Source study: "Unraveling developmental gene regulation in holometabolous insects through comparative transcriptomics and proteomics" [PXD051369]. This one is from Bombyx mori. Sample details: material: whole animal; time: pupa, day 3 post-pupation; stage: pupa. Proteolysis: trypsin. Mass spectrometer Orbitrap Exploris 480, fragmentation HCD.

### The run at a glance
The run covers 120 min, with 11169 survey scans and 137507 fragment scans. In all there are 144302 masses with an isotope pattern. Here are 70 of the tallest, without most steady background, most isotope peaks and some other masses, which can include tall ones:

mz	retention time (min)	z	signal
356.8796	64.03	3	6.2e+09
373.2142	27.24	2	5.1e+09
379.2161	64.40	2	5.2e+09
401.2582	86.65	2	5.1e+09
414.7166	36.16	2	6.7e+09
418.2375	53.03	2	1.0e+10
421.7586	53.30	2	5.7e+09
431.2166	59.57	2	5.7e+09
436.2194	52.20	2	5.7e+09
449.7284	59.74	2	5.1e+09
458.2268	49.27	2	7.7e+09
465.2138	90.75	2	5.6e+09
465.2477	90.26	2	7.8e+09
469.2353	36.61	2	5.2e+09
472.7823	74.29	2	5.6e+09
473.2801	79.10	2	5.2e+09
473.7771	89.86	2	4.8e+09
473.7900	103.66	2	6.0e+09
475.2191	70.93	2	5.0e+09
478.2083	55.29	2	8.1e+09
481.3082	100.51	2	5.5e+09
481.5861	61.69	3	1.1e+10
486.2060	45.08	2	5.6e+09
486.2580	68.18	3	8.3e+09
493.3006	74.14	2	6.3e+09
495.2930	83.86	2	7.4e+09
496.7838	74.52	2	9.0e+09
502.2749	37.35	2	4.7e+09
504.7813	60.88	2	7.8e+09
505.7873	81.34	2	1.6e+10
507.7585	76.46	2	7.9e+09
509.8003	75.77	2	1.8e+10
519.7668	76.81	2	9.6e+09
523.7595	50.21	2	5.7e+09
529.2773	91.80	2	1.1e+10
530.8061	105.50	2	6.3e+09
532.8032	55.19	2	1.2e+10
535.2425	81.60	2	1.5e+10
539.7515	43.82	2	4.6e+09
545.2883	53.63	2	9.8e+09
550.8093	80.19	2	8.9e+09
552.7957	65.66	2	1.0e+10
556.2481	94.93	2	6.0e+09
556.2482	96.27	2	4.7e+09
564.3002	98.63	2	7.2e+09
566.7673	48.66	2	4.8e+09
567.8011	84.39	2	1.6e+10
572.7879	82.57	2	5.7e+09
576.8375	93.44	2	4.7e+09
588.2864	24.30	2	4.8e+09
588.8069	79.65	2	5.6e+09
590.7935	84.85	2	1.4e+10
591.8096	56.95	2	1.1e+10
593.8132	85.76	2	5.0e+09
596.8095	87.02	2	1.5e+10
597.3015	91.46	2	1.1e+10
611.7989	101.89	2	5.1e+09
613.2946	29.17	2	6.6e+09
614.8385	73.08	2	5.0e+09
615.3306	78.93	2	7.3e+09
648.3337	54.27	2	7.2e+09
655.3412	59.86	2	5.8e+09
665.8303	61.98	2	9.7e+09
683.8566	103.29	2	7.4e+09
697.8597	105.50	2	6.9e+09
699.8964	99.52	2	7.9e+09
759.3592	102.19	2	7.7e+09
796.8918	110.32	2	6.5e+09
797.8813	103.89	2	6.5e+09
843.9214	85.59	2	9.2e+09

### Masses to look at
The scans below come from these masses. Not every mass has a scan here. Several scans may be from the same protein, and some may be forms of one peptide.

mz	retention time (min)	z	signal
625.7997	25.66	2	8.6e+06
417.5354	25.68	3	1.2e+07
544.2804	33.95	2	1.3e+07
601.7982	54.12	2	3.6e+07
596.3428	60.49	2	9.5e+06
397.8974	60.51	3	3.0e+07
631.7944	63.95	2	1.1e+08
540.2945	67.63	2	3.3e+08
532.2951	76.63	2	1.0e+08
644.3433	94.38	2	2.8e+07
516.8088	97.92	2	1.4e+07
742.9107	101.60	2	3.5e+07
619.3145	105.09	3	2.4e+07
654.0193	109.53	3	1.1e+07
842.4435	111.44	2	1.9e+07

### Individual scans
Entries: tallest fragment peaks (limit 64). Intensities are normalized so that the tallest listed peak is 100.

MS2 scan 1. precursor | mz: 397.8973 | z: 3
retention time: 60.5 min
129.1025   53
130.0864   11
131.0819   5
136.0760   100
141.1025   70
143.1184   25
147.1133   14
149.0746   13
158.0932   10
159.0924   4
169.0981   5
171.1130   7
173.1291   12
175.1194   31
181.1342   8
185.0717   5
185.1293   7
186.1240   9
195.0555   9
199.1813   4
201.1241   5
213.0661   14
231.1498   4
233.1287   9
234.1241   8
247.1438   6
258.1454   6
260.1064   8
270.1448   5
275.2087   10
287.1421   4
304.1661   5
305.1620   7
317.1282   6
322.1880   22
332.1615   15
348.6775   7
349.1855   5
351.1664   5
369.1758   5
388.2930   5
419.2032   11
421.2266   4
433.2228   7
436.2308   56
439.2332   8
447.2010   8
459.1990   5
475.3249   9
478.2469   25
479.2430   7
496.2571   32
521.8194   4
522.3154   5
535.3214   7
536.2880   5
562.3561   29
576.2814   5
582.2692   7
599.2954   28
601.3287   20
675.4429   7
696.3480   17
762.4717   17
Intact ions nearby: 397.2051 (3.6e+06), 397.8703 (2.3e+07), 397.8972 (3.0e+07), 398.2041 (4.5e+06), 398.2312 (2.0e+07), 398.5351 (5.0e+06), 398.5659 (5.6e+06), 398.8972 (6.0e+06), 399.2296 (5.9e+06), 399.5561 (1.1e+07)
Assignments:
* 147.1133 = y1 +K
* 275.2087 = y2 +K
* 388.2930 = y3 +L
* 475.3249 = y4 +S
* 562.3561 = y5 +S
* 675.4429 = y6 +L
* 762.4717 = y7 +S
* 260.1064 = b2 +MQ
* 317.1282 = b3 +G
* 129.1025 = y1-18
* 130.0864 = y1-17
* 521.8194 = y10-18^2
Candidate sequences:
  MQGLSLSSLKK, very likely
Source protein: Cytochrome c oxidase subunit NDUFA4 (101739922, A0A8R2M8Q6)

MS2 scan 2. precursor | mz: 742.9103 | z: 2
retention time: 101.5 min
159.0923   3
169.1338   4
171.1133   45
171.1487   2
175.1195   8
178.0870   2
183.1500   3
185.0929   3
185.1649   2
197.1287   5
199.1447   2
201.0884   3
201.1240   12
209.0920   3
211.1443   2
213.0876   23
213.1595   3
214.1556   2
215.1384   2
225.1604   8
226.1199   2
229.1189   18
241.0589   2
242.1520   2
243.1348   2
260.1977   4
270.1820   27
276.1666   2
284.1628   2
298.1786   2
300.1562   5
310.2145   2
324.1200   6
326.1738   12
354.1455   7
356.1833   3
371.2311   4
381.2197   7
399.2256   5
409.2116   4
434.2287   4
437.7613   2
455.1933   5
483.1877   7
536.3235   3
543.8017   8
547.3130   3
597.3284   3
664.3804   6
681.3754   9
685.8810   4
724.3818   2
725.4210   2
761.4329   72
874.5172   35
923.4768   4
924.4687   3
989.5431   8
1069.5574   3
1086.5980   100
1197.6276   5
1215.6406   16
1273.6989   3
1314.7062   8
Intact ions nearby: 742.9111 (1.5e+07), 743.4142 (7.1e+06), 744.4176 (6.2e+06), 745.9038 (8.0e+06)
Assignments:
* 175.1195 = y1 +R
* 276.1666 = y2 +T
* 536.3235 = y4 +FL
* 664.3804 = y6 +GA
* 761.4329 = y7 +P
* 381.2197 = y7^2
* 874.5172 = y8 +L
* 437.7613 = y8^2
* 989.5431 = y9 +D
* 1086.5980 = y10 +P
* 543.8017 = y10^2
* 1215.6406 = y11 +E
* 1314.7062 = y12 +V
* 171.1133 = b2 +AV
* 270.1820 = b3 +V
* 399.2256 = b4 +E
* 1197.6276 = y11-18
* 371.2311 = a4
* 171.1487 = int. VV-28
* 183.1500 = int. LP-28
* 185.0929 = int. PD-28
* 197.1287 = int. LT-18
* 199.1447 = int. VV
* 201.1240 = int. VE-28
* 211.1443 = int. LP
* 213.0876 = int. PD
* 215.1384 = int. LT
* 226.1199 = int. PGA
* 229.1189 = int. VE
* 326.1738 = int. VEP
Candidate sequences:
  AVVEPDLPGAFLTR, near certain
Source protein: Carboxylic ester hydrolase (100174825, B3GS55)

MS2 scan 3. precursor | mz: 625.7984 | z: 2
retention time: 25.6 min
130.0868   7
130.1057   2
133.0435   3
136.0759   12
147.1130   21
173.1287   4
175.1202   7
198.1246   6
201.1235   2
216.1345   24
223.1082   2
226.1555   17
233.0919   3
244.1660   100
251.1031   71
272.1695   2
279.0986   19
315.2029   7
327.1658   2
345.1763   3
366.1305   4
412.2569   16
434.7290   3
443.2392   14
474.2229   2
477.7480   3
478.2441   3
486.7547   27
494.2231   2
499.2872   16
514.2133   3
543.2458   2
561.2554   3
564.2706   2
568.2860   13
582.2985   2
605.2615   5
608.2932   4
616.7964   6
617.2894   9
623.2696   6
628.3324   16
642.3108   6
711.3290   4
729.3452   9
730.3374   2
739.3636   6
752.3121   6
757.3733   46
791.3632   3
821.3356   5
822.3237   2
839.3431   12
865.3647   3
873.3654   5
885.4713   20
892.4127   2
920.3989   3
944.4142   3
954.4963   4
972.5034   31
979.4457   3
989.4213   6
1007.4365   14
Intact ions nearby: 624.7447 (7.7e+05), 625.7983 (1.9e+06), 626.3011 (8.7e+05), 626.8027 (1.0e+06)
Assignments:
* 147.1130 = y1 +K
* 244.1660 = y2 +P
* 315.2029 = y3 +A
* 412.2569 = y4 +P
* 499.2872 = y5 +S
* 628.3324 = y6 +E
* 757.3733 = y7 +E
* 885.4713 = y8 +K
* 443.2392 = y8^2
* 972.5034 = y9 +S
* 486.7547 = y9^2
* 568.2860 = y10^2 +Y
* 279.0986 = b2 +DY
* 366.1305 = b3 +S
* 494.2231 = b4 +K
* 623.2696 = b5 +E
* 752.3121 = b6 +E
* 839.3431 = b7 +S
* 1007.4365 = b9 +PA
* 130.0868 = y1-17
* 226.1555 = y2-18
* 739.3636 = y7-18
* 434.7290 = y8-17^2
* 954.4963 = y9-18
* 477.7480 = y9-18^2
* 478.2441 = y9-17^2
* 605.2615 = b5-18
* 821.3356 = b7-18
* 822.3237 = b7-17
* 989.4213 = b9-18
* 251.1031 = a2
* 979.4457 = a9
* 616.7964 = precursor-18^2
* 617.2894 = precursor-17^2
* 198.1246 = int. SK-18
* 216.1345 = int. SK
* 327.1658 = int. SKE-18
* 345.1763 = int. SKE
* 474.2229 = int. SKEE
* 136.0759 = immonium Y
Candidate sequences:
  DYSKEESPAPK, near certain
Source protein: Cytochrome c oxidase subunit NDUFA4 (101739922, A0A8R2M8Q6)

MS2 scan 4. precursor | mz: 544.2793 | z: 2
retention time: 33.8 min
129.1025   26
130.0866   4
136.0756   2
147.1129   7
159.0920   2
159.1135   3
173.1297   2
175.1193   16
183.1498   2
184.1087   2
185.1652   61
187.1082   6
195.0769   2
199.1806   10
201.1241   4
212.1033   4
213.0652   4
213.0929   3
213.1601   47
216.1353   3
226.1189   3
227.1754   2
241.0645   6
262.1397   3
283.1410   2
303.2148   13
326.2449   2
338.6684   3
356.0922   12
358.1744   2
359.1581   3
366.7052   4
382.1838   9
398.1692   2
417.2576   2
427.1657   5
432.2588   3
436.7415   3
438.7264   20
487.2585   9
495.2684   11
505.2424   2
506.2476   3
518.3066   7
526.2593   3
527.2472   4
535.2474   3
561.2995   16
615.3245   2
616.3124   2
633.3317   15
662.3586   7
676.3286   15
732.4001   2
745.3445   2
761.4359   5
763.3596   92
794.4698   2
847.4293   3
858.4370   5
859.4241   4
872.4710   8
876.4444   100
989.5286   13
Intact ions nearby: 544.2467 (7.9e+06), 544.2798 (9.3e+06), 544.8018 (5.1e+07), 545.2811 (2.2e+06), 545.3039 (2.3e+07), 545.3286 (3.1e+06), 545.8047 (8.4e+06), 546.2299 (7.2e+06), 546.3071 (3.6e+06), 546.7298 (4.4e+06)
Assignments:
* 147.1129 = y1 +K
* 662.3586 = y5
* 761.4359 = y6 +V
* 876.4444 = y7 +D
* 438.7264 = y7^2
* 487.2585 = y8^2 +P
* 212.1033 = b2 +NP
* 129.1025 = y1-18
* 130.0866 = y1-17
* 858.4370 = y7-18
* 859.4241 = y7-17
* 195.0769 = b2-17
* 184.1087 = a2
* 159.0920 = immonium W
Candidate sequences:
  NPDVSWNKK, near certain
Source protein: Cytochrome c oxidase subunit NDUFA4 (101739922, A0A8R2M8Q6)

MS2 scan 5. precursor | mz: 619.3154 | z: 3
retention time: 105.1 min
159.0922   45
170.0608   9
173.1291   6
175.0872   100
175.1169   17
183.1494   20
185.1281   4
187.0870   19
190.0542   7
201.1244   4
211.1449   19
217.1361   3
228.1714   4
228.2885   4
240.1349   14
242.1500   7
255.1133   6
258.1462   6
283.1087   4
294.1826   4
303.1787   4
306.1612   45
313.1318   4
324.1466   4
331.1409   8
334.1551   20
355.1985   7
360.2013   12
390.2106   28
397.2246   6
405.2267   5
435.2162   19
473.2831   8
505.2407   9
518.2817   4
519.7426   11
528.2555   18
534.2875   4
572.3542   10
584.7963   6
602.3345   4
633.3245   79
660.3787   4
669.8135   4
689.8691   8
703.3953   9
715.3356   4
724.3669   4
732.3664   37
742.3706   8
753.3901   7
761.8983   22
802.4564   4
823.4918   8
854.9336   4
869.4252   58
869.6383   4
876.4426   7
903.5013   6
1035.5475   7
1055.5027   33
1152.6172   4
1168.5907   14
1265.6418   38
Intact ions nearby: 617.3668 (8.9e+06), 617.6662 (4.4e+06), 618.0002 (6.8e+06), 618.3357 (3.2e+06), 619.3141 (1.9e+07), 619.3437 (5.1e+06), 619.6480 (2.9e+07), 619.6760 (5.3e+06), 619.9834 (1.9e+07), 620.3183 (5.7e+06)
Assignments:
* 175.1169 = y1 +R
* 303.1787 = y2 +Q
* 390.2106 = y3 +S
* 505.2407 = y4 +D
* 732.3664 = y6 +NL
* 869.4252 = y7 +H
* 435.2162 = y7^2
* 1055.5027 = y8 +W
* 528.2555 = y8^2
* 1168.5907 = y9 +L
* 584.7963 = y9^2
* 1265.6418 = y10 +P
* 633.3245 = y10^2
* 689.8691 = y11^2 +L
* 761.8983 = y13^2 +GS
* 854.9336 = y14^2 +W
* 334.1551 = b2 +FW
* 715.3356 = y6-17
* 519.7426 = y8-17^2
* 306.1612 = a2
* 173.1291 = int. SL-28
* 183.1494 = int. LP-28
* 201.1244 = int. SL
* 211.1449 = int. LP
* 240.1349 = int. GSL-18
* 258.1462 = int. GSL
* 313.1318 = int. WGS-18
* 324.1466 = int. WH
* 331.1409 = int. WGS
* 355.1985 = int. GSLP
* 397.2246 = int. PLW
* 534.2875 = int. PLWH
* 159.0922 = immonium W
Candidate sequences:
  FWGSLPLWHNLDSQR, near certain
Source protein: Carboxylic ester hydrolase (100174825, B3GS55)

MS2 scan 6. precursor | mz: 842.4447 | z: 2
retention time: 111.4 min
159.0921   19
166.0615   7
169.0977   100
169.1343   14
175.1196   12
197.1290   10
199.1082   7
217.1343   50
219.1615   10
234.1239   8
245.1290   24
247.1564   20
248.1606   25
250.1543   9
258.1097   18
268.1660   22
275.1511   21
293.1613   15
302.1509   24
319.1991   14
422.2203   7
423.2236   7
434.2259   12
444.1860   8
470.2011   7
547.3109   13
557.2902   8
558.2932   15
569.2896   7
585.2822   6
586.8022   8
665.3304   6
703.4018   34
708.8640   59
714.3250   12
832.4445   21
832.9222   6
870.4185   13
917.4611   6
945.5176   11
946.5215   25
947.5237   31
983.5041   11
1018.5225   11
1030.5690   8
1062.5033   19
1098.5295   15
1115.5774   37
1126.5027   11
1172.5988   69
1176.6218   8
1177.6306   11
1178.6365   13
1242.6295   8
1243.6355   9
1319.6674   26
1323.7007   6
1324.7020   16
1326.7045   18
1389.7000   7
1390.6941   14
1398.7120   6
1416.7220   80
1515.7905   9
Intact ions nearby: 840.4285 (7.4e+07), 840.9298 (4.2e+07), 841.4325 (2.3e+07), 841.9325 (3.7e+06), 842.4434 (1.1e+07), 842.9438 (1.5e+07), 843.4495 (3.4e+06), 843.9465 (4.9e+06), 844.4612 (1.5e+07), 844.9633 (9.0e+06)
Assignments:
* 248.1606 = y2 +TK
* 319.1991 = y3 +A
* 434.2259 = y4 +D
* 547.3109 = y5 +L
* 703.4018 = y7 +GV
* 832.4445 = y8 +E
* 1018.5225 = y9 +W
* 1115.5774 = y10 +P
* 558.2932 = y10^2
* 1172.5988 = y11 +G
* 586.8022 = y11^2
* 1319.6674 = y12 +F
* 1416.7220 = y13 +P
* 708.8640 = y13^2
* 1515.7905 = y14 +V
* 169.0977 = b2 +AP
* 268.1660 = b3 +V
* 1398.7120 = y13-18
* 250.1543 = b3-18
* 169.1343 = int. PV-28
* 197.1290 = int. PV
* 217.1343 = int. PF-28
* 245.1290 = int. PF
* 302.1509 = int. PFG
* 585.2822 = int. PFGPW
* 714.3250 = int. PFGPWE
* 159.0921 = immonium W
Candidate sequences:
  APVPFGPWEGVLDATK, near certain
Source protein: Carboxylic ester hydrolase (100174825, B3GS55)

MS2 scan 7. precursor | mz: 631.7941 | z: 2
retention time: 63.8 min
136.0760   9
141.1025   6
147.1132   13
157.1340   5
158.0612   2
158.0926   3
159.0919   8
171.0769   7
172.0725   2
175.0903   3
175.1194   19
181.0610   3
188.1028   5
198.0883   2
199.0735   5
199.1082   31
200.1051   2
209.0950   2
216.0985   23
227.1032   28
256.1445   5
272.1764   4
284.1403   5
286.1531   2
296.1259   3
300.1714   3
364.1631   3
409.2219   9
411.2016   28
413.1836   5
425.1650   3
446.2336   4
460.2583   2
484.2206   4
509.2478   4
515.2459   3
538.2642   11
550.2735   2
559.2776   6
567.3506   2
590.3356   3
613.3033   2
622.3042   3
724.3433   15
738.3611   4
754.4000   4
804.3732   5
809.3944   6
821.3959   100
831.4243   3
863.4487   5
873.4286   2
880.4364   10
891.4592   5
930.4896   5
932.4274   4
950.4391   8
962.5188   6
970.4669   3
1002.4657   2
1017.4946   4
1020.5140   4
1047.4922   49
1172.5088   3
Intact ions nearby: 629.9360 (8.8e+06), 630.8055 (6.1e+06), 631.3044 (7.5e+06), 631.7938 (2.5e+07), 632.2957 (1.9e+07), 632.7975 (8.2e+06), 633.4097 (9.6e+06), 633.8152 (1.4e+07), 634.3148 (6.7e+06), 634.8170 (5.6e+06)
Assignments:
* 175.1194 = y1 +R
* 409.2219 = y3 +AY
* 538.2642 = y4 +E
* 724.3433 = y5 +W
* 821.3959 = y6 +P
* 411.2016 = y6^2
* 950.4391 = y7 +E
* 1047.4922 = y8 +P
* 216.0985 = b2 +TN
* 158.0926 = y1-17
* 804.3732 = y6-17
* 932.4274 = y7-18
* 515.2459 = y8-18^2
* 198.0883 = b2-18
* 199.0735 = b2-17
* 296.1259 = b3-17
* 425.1650 = b4-17
* 188.1028 = a2
* 199.1082 = int. PE-28
* 227.1032 = int. PE
* 256.1445 = int. PW-28
* 284.1403 = int. PW
* 413.1836 = int. EPW
* 484.2206 = int. PWEA
* 136.0760 = immonium Y
* 159.0919 = immonium W
Candidate sequences:
  TNPEPWEAYR, near certain
Source protein: Cytochrome c oxidase subunit NDUFA4 (101739922, A0A8R2M8Q6)

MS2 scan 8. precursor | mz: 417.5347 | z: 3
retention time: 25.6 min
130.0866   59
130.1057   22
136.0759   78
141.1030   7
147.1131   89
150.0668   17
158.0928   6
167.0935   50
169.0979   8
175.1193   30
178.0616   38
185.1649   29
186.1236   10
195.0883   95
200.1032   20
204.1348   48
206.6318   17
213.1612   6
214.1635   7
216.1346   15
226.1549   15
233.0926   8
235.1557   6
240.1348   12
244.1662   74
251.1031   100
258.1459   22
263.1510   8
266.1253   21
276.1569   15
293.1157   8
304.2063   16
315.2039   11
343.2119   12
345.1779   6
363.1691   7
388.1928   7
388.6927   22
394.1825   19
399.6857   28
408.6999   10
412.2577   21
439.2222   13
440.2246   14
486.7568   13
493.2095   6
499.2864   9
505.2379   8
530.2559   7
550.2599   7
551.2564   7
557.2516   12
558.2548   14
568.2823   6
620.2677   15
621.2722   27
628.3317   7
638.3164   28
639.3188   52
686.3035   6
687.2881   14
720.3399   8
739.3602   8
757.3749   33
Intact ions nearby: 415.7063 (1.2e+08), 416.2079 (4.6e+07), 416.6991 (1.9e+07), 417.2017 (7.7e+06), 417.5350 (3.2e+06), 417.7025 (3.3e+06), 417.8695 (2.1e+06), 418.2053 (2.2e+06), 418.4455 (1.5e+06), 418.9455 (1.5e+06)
Same neutral mass as scan 3, in a different charge state and at about the same time. Recurring here: scan 3's y2, y3, y4, y5, y6, y7, y9^2 and y10^2.
Assignments:
* 147.1131 = y1 +K
* 244.1662 = y2 +P
* 315.2039 = y3 +A
* 412.2577 = y4 +P
* 206.6318 = y4^2
* 499.2864 = y5 +S
* 628.3317 = y6 +E
* 757.3749 = y7 +E
* 486.7568 = y9^2 +SK
* 568.2823 = y10^2 +Y
* 130.0866 = y1-17
* 226.1549 = y2-18
* 739.3602 = y7-18
* 251.1031 = a2
* 345.1779 = int. SKE
* 136.0759 = immonium Y
Candidate sequences:
  DYSKEESPAPK, near certain
Source protein: Cytochrome c oxidase subunit NDUFA4 (101739922, A0A8R2M8Q6)

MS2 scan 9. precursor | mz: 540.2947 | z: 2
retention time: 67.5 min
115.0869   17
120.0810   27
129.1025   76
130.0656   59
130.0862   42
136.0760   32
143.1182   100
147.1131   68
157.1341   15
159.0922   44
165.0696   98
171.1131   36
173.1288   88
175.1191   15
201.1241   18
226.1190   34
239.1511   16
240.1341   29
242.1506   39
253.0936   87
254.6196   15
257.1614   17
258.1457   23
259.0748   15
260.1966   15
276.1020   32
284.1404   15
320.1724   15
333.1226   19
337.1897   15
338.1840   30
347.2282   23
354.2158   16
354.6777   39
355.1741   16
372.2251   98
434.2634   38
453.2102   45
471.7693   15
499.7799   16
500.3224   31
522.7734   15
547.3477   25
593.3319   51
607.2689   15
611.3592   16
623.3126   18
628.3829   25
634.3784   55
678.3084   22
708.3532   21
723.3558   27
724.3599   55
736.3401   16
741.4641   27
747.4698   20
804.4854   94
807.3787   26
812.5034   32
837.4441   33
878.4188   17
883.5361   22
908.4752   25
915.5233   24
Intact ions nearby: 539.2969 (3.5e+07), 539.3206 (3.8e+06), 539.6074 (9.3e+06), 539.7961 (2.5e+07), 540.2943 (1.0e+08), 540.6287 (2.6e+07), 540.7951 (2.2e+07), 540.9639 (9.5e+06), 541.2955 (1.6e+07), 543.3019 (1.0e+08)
Assignments:
* 147.1131 = y1 +K
* 260.1966 = y2 +L
* 347.2282 = y3 +S
* 434.2634 = y4 +S
* 547.3477 = y5 +L
* 634.3784 = y6 +S
* 747.4698 = y7 +L
* 804.4854 = y8 +G
* 276.1020 = b2 +M[Oxidation]Q
* 333.1226 = b3 +G
* 129.1025 = y1-18
* 130.0862 = y1-17
* 915.5233 = y9-17
* 259.0748 = b2-17
* 240.1341 = int. GLS-18
* 258.1457 = int. GLS
Candidate sequences:
  M[Oxidation]QGLSLSSLK, near certain
Source protein: Cytochrome c oxidase subunit NDUFA4 (101739922, A0A8R2M8Q6)

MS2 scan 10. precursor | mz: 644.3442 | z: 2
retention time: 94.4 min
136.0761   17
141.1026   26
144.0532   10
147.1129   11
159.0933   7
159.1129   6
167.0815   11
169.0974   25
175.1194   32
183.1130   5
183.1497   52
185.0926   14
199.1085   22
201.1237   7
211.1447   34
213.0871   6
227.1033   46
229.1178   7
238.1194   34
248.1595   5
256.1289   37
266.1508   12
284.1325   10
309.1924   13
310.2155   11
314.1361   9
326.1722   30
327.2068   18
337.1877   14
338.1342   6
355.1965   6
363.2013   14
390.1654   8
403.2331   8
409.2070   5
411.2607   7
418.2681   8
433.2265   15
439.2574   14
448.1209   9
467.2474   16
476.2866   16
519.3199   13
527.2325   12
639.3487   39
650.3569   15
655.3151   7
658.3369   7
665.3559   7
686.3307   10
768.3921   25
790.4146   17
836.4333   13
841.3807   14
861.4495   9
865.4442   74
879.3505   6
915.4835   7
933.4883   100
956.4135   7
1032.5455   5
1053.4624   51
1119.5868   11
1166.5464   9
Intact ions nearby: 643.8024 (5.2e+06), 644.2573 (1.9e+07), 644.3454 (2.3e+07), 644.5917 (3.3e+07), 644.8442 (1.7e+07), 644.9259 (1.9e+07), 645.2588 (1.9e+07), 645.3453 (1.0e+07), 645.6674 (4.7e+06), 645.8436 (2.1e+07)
Assignments:
* 147.1129 = y1 +K
* 248.1595 = y2 +T
* 418.2681 = y4 +GL
* 519.3199 = y5 +T
* 650.3569 = y6 +M
* 836.4333 = y7 +W
* 933.4883 = y8 +P
* 467.2474 = y8^2
* 1032.5455 = y9 +V
* 1119.5868 = y10 +S
* 169.0974 = b2 +AP
* 256.1289 = b3 +S
* 355.1965 = b4 +V
* 915.4835 = y8-18
* 238.1194 = b3-18
* 337.1877 = b4-18
* 141.1026 = a2
* 686.3307 = int. PWMTGL
* 159.0933 = immonium W
Candidate sequences:
  APSVPWMTGLTK, near certain
Source protein: Carboxylic ester hydrolase (100174825, B3GS55)

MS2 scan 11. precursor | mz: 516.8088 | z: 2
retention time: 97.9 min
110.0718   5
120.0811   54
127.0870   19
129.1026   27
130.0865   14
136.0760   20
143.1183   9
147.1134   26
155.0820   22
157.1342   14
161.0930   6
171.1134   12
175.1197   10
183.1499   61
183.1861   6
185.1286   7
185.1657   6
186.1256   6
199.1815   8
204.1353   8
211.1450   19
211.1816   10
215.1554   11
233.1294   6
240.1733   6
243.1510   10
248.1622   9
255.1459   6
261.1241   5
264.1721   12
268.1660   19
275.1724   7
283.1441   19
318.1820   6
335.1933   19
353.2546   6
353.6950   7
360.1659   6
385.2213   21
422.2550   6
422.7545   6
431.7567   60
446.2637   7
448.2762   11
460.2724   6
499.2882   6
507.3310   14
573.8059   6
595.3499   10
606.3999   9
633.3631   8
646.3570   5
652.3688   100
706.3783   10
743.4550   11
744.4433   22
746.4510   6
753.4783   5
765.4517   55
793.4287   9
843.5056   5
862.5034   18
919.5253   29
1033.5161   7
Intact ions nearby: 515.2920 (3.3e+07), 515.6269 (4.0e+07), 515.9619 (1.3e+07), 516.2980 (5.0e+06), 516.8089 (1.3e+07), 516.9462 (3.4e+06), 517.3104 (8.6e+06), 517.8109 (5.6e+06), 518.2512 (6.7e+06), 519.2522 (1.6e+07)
Assignments:
* 147.1134 = y1 +K
* 248.1622 = y2 +T
* 335.1933 = y3 +S
* 448.2762 = y4 +L
* 595.3499 = y5 +F
* 652.3688 = y6 +G
* 765.4517 = y7 +L
* 862.5034 = y8 +P
* 431.7567 = y8^2
* 919.5253 = y9 +G
* 460.2724 = y9^2
* 171.1134 = b2 +LG
* 268.1660 = b3 +P
* 129.1026 = y1-18
* 130.0865 = y1-17
* 422.7545 = y8-18^2
* 143.1183 = a2
* 240.1733 = a3
* 127.0870 = int. GP-28
* 155.0820 = int. GP
* 183.1499 = int. PL-28
* 211.1450 = int. PL
* 318.1820 = int. LGF
* 120.0811 = immonium F
Candidate sequences:
  LGPLGFLSTK, near certain
Source protein: Carboxylic ester hydrolase (100174825, B3GS55)

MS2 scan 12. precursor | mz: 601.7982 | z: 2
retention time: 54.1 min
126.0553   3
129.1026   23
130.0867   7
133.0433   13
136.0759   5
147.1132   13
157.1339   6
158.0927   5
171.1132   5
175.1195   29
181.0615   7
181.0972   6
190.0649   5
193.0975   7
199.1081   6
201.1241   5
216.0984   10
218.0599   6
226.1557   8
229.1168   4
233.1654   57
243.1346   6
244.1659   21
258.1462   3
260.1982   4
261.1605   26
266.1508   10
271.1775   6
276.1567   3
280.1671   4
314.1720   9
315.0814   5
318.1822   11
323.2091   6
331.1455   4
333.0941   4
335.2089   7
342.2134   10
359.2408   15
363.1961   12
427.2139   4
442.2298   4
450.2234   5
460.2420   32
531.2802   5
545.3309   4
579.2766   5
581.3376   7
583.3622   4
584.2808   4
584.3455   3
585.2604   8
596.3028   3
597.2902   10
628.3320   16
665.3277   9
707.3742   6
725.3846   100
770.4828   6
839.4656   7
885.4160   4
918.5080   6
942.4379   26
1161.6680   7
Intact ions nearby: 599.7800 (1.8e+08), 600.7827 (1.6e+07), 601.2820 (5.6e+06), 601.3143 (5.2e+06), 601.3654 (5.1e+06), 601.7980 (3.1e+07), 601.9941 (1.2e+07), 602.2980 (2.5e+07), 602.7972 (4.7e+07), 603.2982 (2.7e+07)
Assignments:
* 147.1132 = y1 +K
* 276.1567 = y2 +E
* 460.2420 = y4 +PS
* 531.2802 = y5 +A
* 628.3320 = y6 +P
* 725.3846 = y7 +P
* 363.1961 = y7^2
* 885.4160 = y8 +C[Carbamidomethyl]
* 942.4379 = y9 +G
* 261.1605 = b2 +FL
* 318.1822 = b3 +G
* 129.1026 = y1-18
* 130.0867 = y1-17
* 258.1462 = y2-18
* 442.2298 = y4-18
* 707.3742 = y7-18
* 233.1654 = a2
* 171.1132 = int. LG
* 190.0649 = int. GC[Carbamidomethyl]-28
* 218.0599 = int. GC[Carbamidomethyl]
* 266.1508 = int. PPA
* 331.1455 = int. LGC[Carbamidomethyl]
* 579.2766 = int. PPAPSE
* 133.0433 = immonium C(cam)
Candidate sequences:
  FLGC[Carbamidomethyl]PPAPSEK, near certain
Source protein: Carboxylic ester hydrolase (100174825, B3GS55)

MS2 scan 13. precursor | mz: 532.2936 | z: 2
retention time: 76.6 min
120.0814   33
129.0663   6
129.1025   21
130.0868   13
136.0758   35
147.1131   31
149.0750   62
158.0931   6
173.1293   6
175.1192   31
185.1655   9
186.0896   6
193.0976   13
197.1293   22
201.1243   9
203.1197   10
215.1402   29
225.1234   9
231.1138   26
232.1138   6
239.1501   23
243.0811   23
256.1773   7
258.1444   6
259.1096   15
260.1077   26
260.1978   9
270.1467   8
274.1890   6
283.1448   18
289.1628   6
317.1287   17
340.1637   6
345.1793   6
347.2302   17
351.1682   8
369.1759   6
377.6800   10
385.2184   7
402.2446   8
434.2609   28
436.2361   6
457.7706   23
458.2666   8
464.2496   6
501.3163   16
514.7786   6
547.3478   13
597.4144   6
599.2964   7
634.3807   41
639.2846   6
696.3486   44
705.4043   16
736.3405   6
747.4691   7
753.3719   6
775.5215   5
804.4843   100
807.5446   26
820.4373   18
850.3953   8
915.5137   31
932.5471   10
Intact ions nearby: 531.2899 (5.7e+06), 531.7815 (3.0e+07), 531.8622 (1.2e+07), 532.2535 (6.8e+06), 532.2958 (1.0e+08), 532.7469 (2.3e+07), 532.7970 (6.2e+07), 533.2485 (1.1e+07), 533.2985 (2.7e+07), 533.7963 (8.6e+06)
Against scan 9, this peptide measures about 16.00 Da lighter. Recurring here: that scan's y1, y2, y3, y4, y5, y6, y7 and y8. Moved by the same mass: that scan's b2 to 260.1077, b3 to 317.1287.
Assignments:
* 147.1131 = y1 +K
* 260.1978 = y2 +L
* 347.2302 = y3 +S
* 434.2609 = y4 +S
* 547.3478 = y5 +L
* 634.3807 = y6 +S
* 747.4691 = y7 +L
* 804.4843 = y8 +G
* 932.5471 = y9 +Q
* 260.1077 = b2 +MQ
* 317.1287 = b3 +G
* 129.1025 = y1-18
* 130.0868 = y1-17
* 915.5137 = y9-17
* 457.7706 = y9-18^2
* 458.2666 = y9-17^2
* 243.0811 = b2-17
* 232.1138 = a2
* 258.1444 = int. GLS
Candidate sequences:
  MQGLSLSSLK, near certain
Source protein: Cytochrome c oxidase subunit NDUFA4 (101739922, A0A8R2M8Q6)

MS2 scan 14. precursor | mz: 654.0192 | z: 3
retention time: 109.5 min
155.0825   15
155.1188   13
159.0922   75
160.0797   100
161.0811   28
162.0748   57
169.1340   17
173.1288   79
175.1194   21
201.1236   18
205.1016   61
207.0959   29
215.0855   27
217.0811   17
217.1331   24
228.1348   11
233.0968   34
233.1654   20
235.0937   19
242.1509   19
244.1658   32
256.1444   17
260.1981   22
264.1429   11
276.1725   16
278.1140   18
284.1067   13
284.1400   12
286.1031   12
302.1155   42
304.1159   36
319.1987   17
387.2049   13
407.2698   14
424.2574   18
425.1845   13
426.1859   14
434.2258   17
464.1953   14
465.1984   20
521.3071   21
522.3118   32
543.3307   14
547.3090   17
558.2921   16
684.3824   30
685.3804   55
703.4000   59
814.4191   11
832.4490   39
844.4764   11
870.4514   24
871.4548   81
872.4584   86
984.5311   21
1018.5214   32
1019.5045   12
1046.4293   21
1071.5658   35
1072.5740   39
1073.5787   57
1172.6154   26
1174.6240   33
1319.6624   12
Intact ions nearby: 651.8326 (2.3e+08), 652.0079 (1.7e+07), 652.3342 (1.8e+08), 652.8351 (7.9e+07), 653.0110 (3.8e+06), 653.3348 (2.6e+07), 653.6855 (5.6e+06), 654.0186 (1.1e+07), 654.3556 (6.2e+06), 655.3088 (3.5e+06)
Assignments:
* 319.1987 = y3 +ATK
* 434.2258 = y4 +D
* 547.3090 = y5 +L
* 703.4000 = y7 +GV
* 832.4490 = y8 +E
* 1018.5214 = y9 +W
* 558.2921 = y10^2 +P
* 1172.6154 = y11 +G
* 1319.6624 = y12 +F
* 276.1725 = b2 +FK
* 543.3307 = b5 +APV
* 844.4764 = b8 +PFG
* 685.3804 = y7-18
* 159.0922 = immonium W
Candidate sequences:
  FKAPVPFGPWEGVLDATK isolated at M+1, near certain
Source protein: Carboxylic ester hydrolase (100174825, B3GS55)

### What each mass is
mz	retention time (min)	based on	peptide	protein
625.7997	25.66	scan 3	DYSKEESPAPK	Cytochrome c oxidase subunit NDUFA4 (A0A8R2M8Q6)
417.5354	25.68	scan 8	DYSKEESPAPK	Cytochrome c oxidase subunit NDUFA4 (A0A8R2M8Q6)
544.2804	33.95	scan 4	NPDVSWNKK	Cytochrome c oxidase subunit NDUFA4 (A0A8R2M8Q6)
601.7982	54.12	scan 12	FLGC[Carbamidomethyl]PPAPSEK	Carboxylic ester hydrolase (B3GS55)
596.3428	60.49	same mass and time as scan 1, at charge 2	MQGLSLSSLKK	Cytochrome c oxidase subunit NDUFA4 (A0A8R2M8Q6)
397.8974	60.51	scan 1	MQGLSLSSLKK	Cytochrome c oxidase subunit NDUFA4 (A0A8R2M8Q6)
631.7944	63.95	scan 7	TNPEPWEAYR	Cytochrome c oxidase subunit NDUFA4 (A0A8R2M8Q6)
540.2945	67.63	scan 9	M[Oxidation]QGLSLSSLK	Cytochrome c oxidase subunit NDUFA4 (A0A8R2M8Q6)
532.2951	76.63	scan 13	MQGLSLSSLK	Cytochrome c oxidase subunit NDUFA4 (A0A8R2M8Q6)
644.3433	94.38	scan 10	APSVPWMTGLTK	Carboxylic ester hydrolase (B3GS55)
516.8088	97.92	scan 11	LGPLGFLSTK	Carboxylic ester hydrolase (B3GS55)
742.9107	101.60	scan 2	AVVEPDLPGAFLTR	Carboxylic ester hydrolase (B3GS55)
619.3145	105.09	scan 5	FWGSLPLWHNLDSQR	Carboxylic ester hydrolase (B3GS55)
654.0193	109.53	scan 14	FKAPVPFGPWEGVLDATK isolated at M+1	Carboxylic ester hydrolase (B3GS55)
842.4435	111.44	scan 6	APVPFGPWEGVLDATK	Carboxylic ester hydrolase (B3GS55)

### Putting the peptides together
- Scans 1, 3, 4, 7, 8, 9 and 13: 5 peptides of Cytochrome c oxidase subunit NDUFA4 (101739922, A0A8R2M8Q6). These scans cover residues 1-11, 40-58 and 70-80 of its 81 residues.
- Scans 2, 5, 6, 10, 11, 12 and 14: 7 peptides of Carboxylic ester hydrolase (100174825, B3GS55). These scans cover residues 76-93, 177-186, 277-287, 320-333, 341-352 and 553-567 of its 572 residues.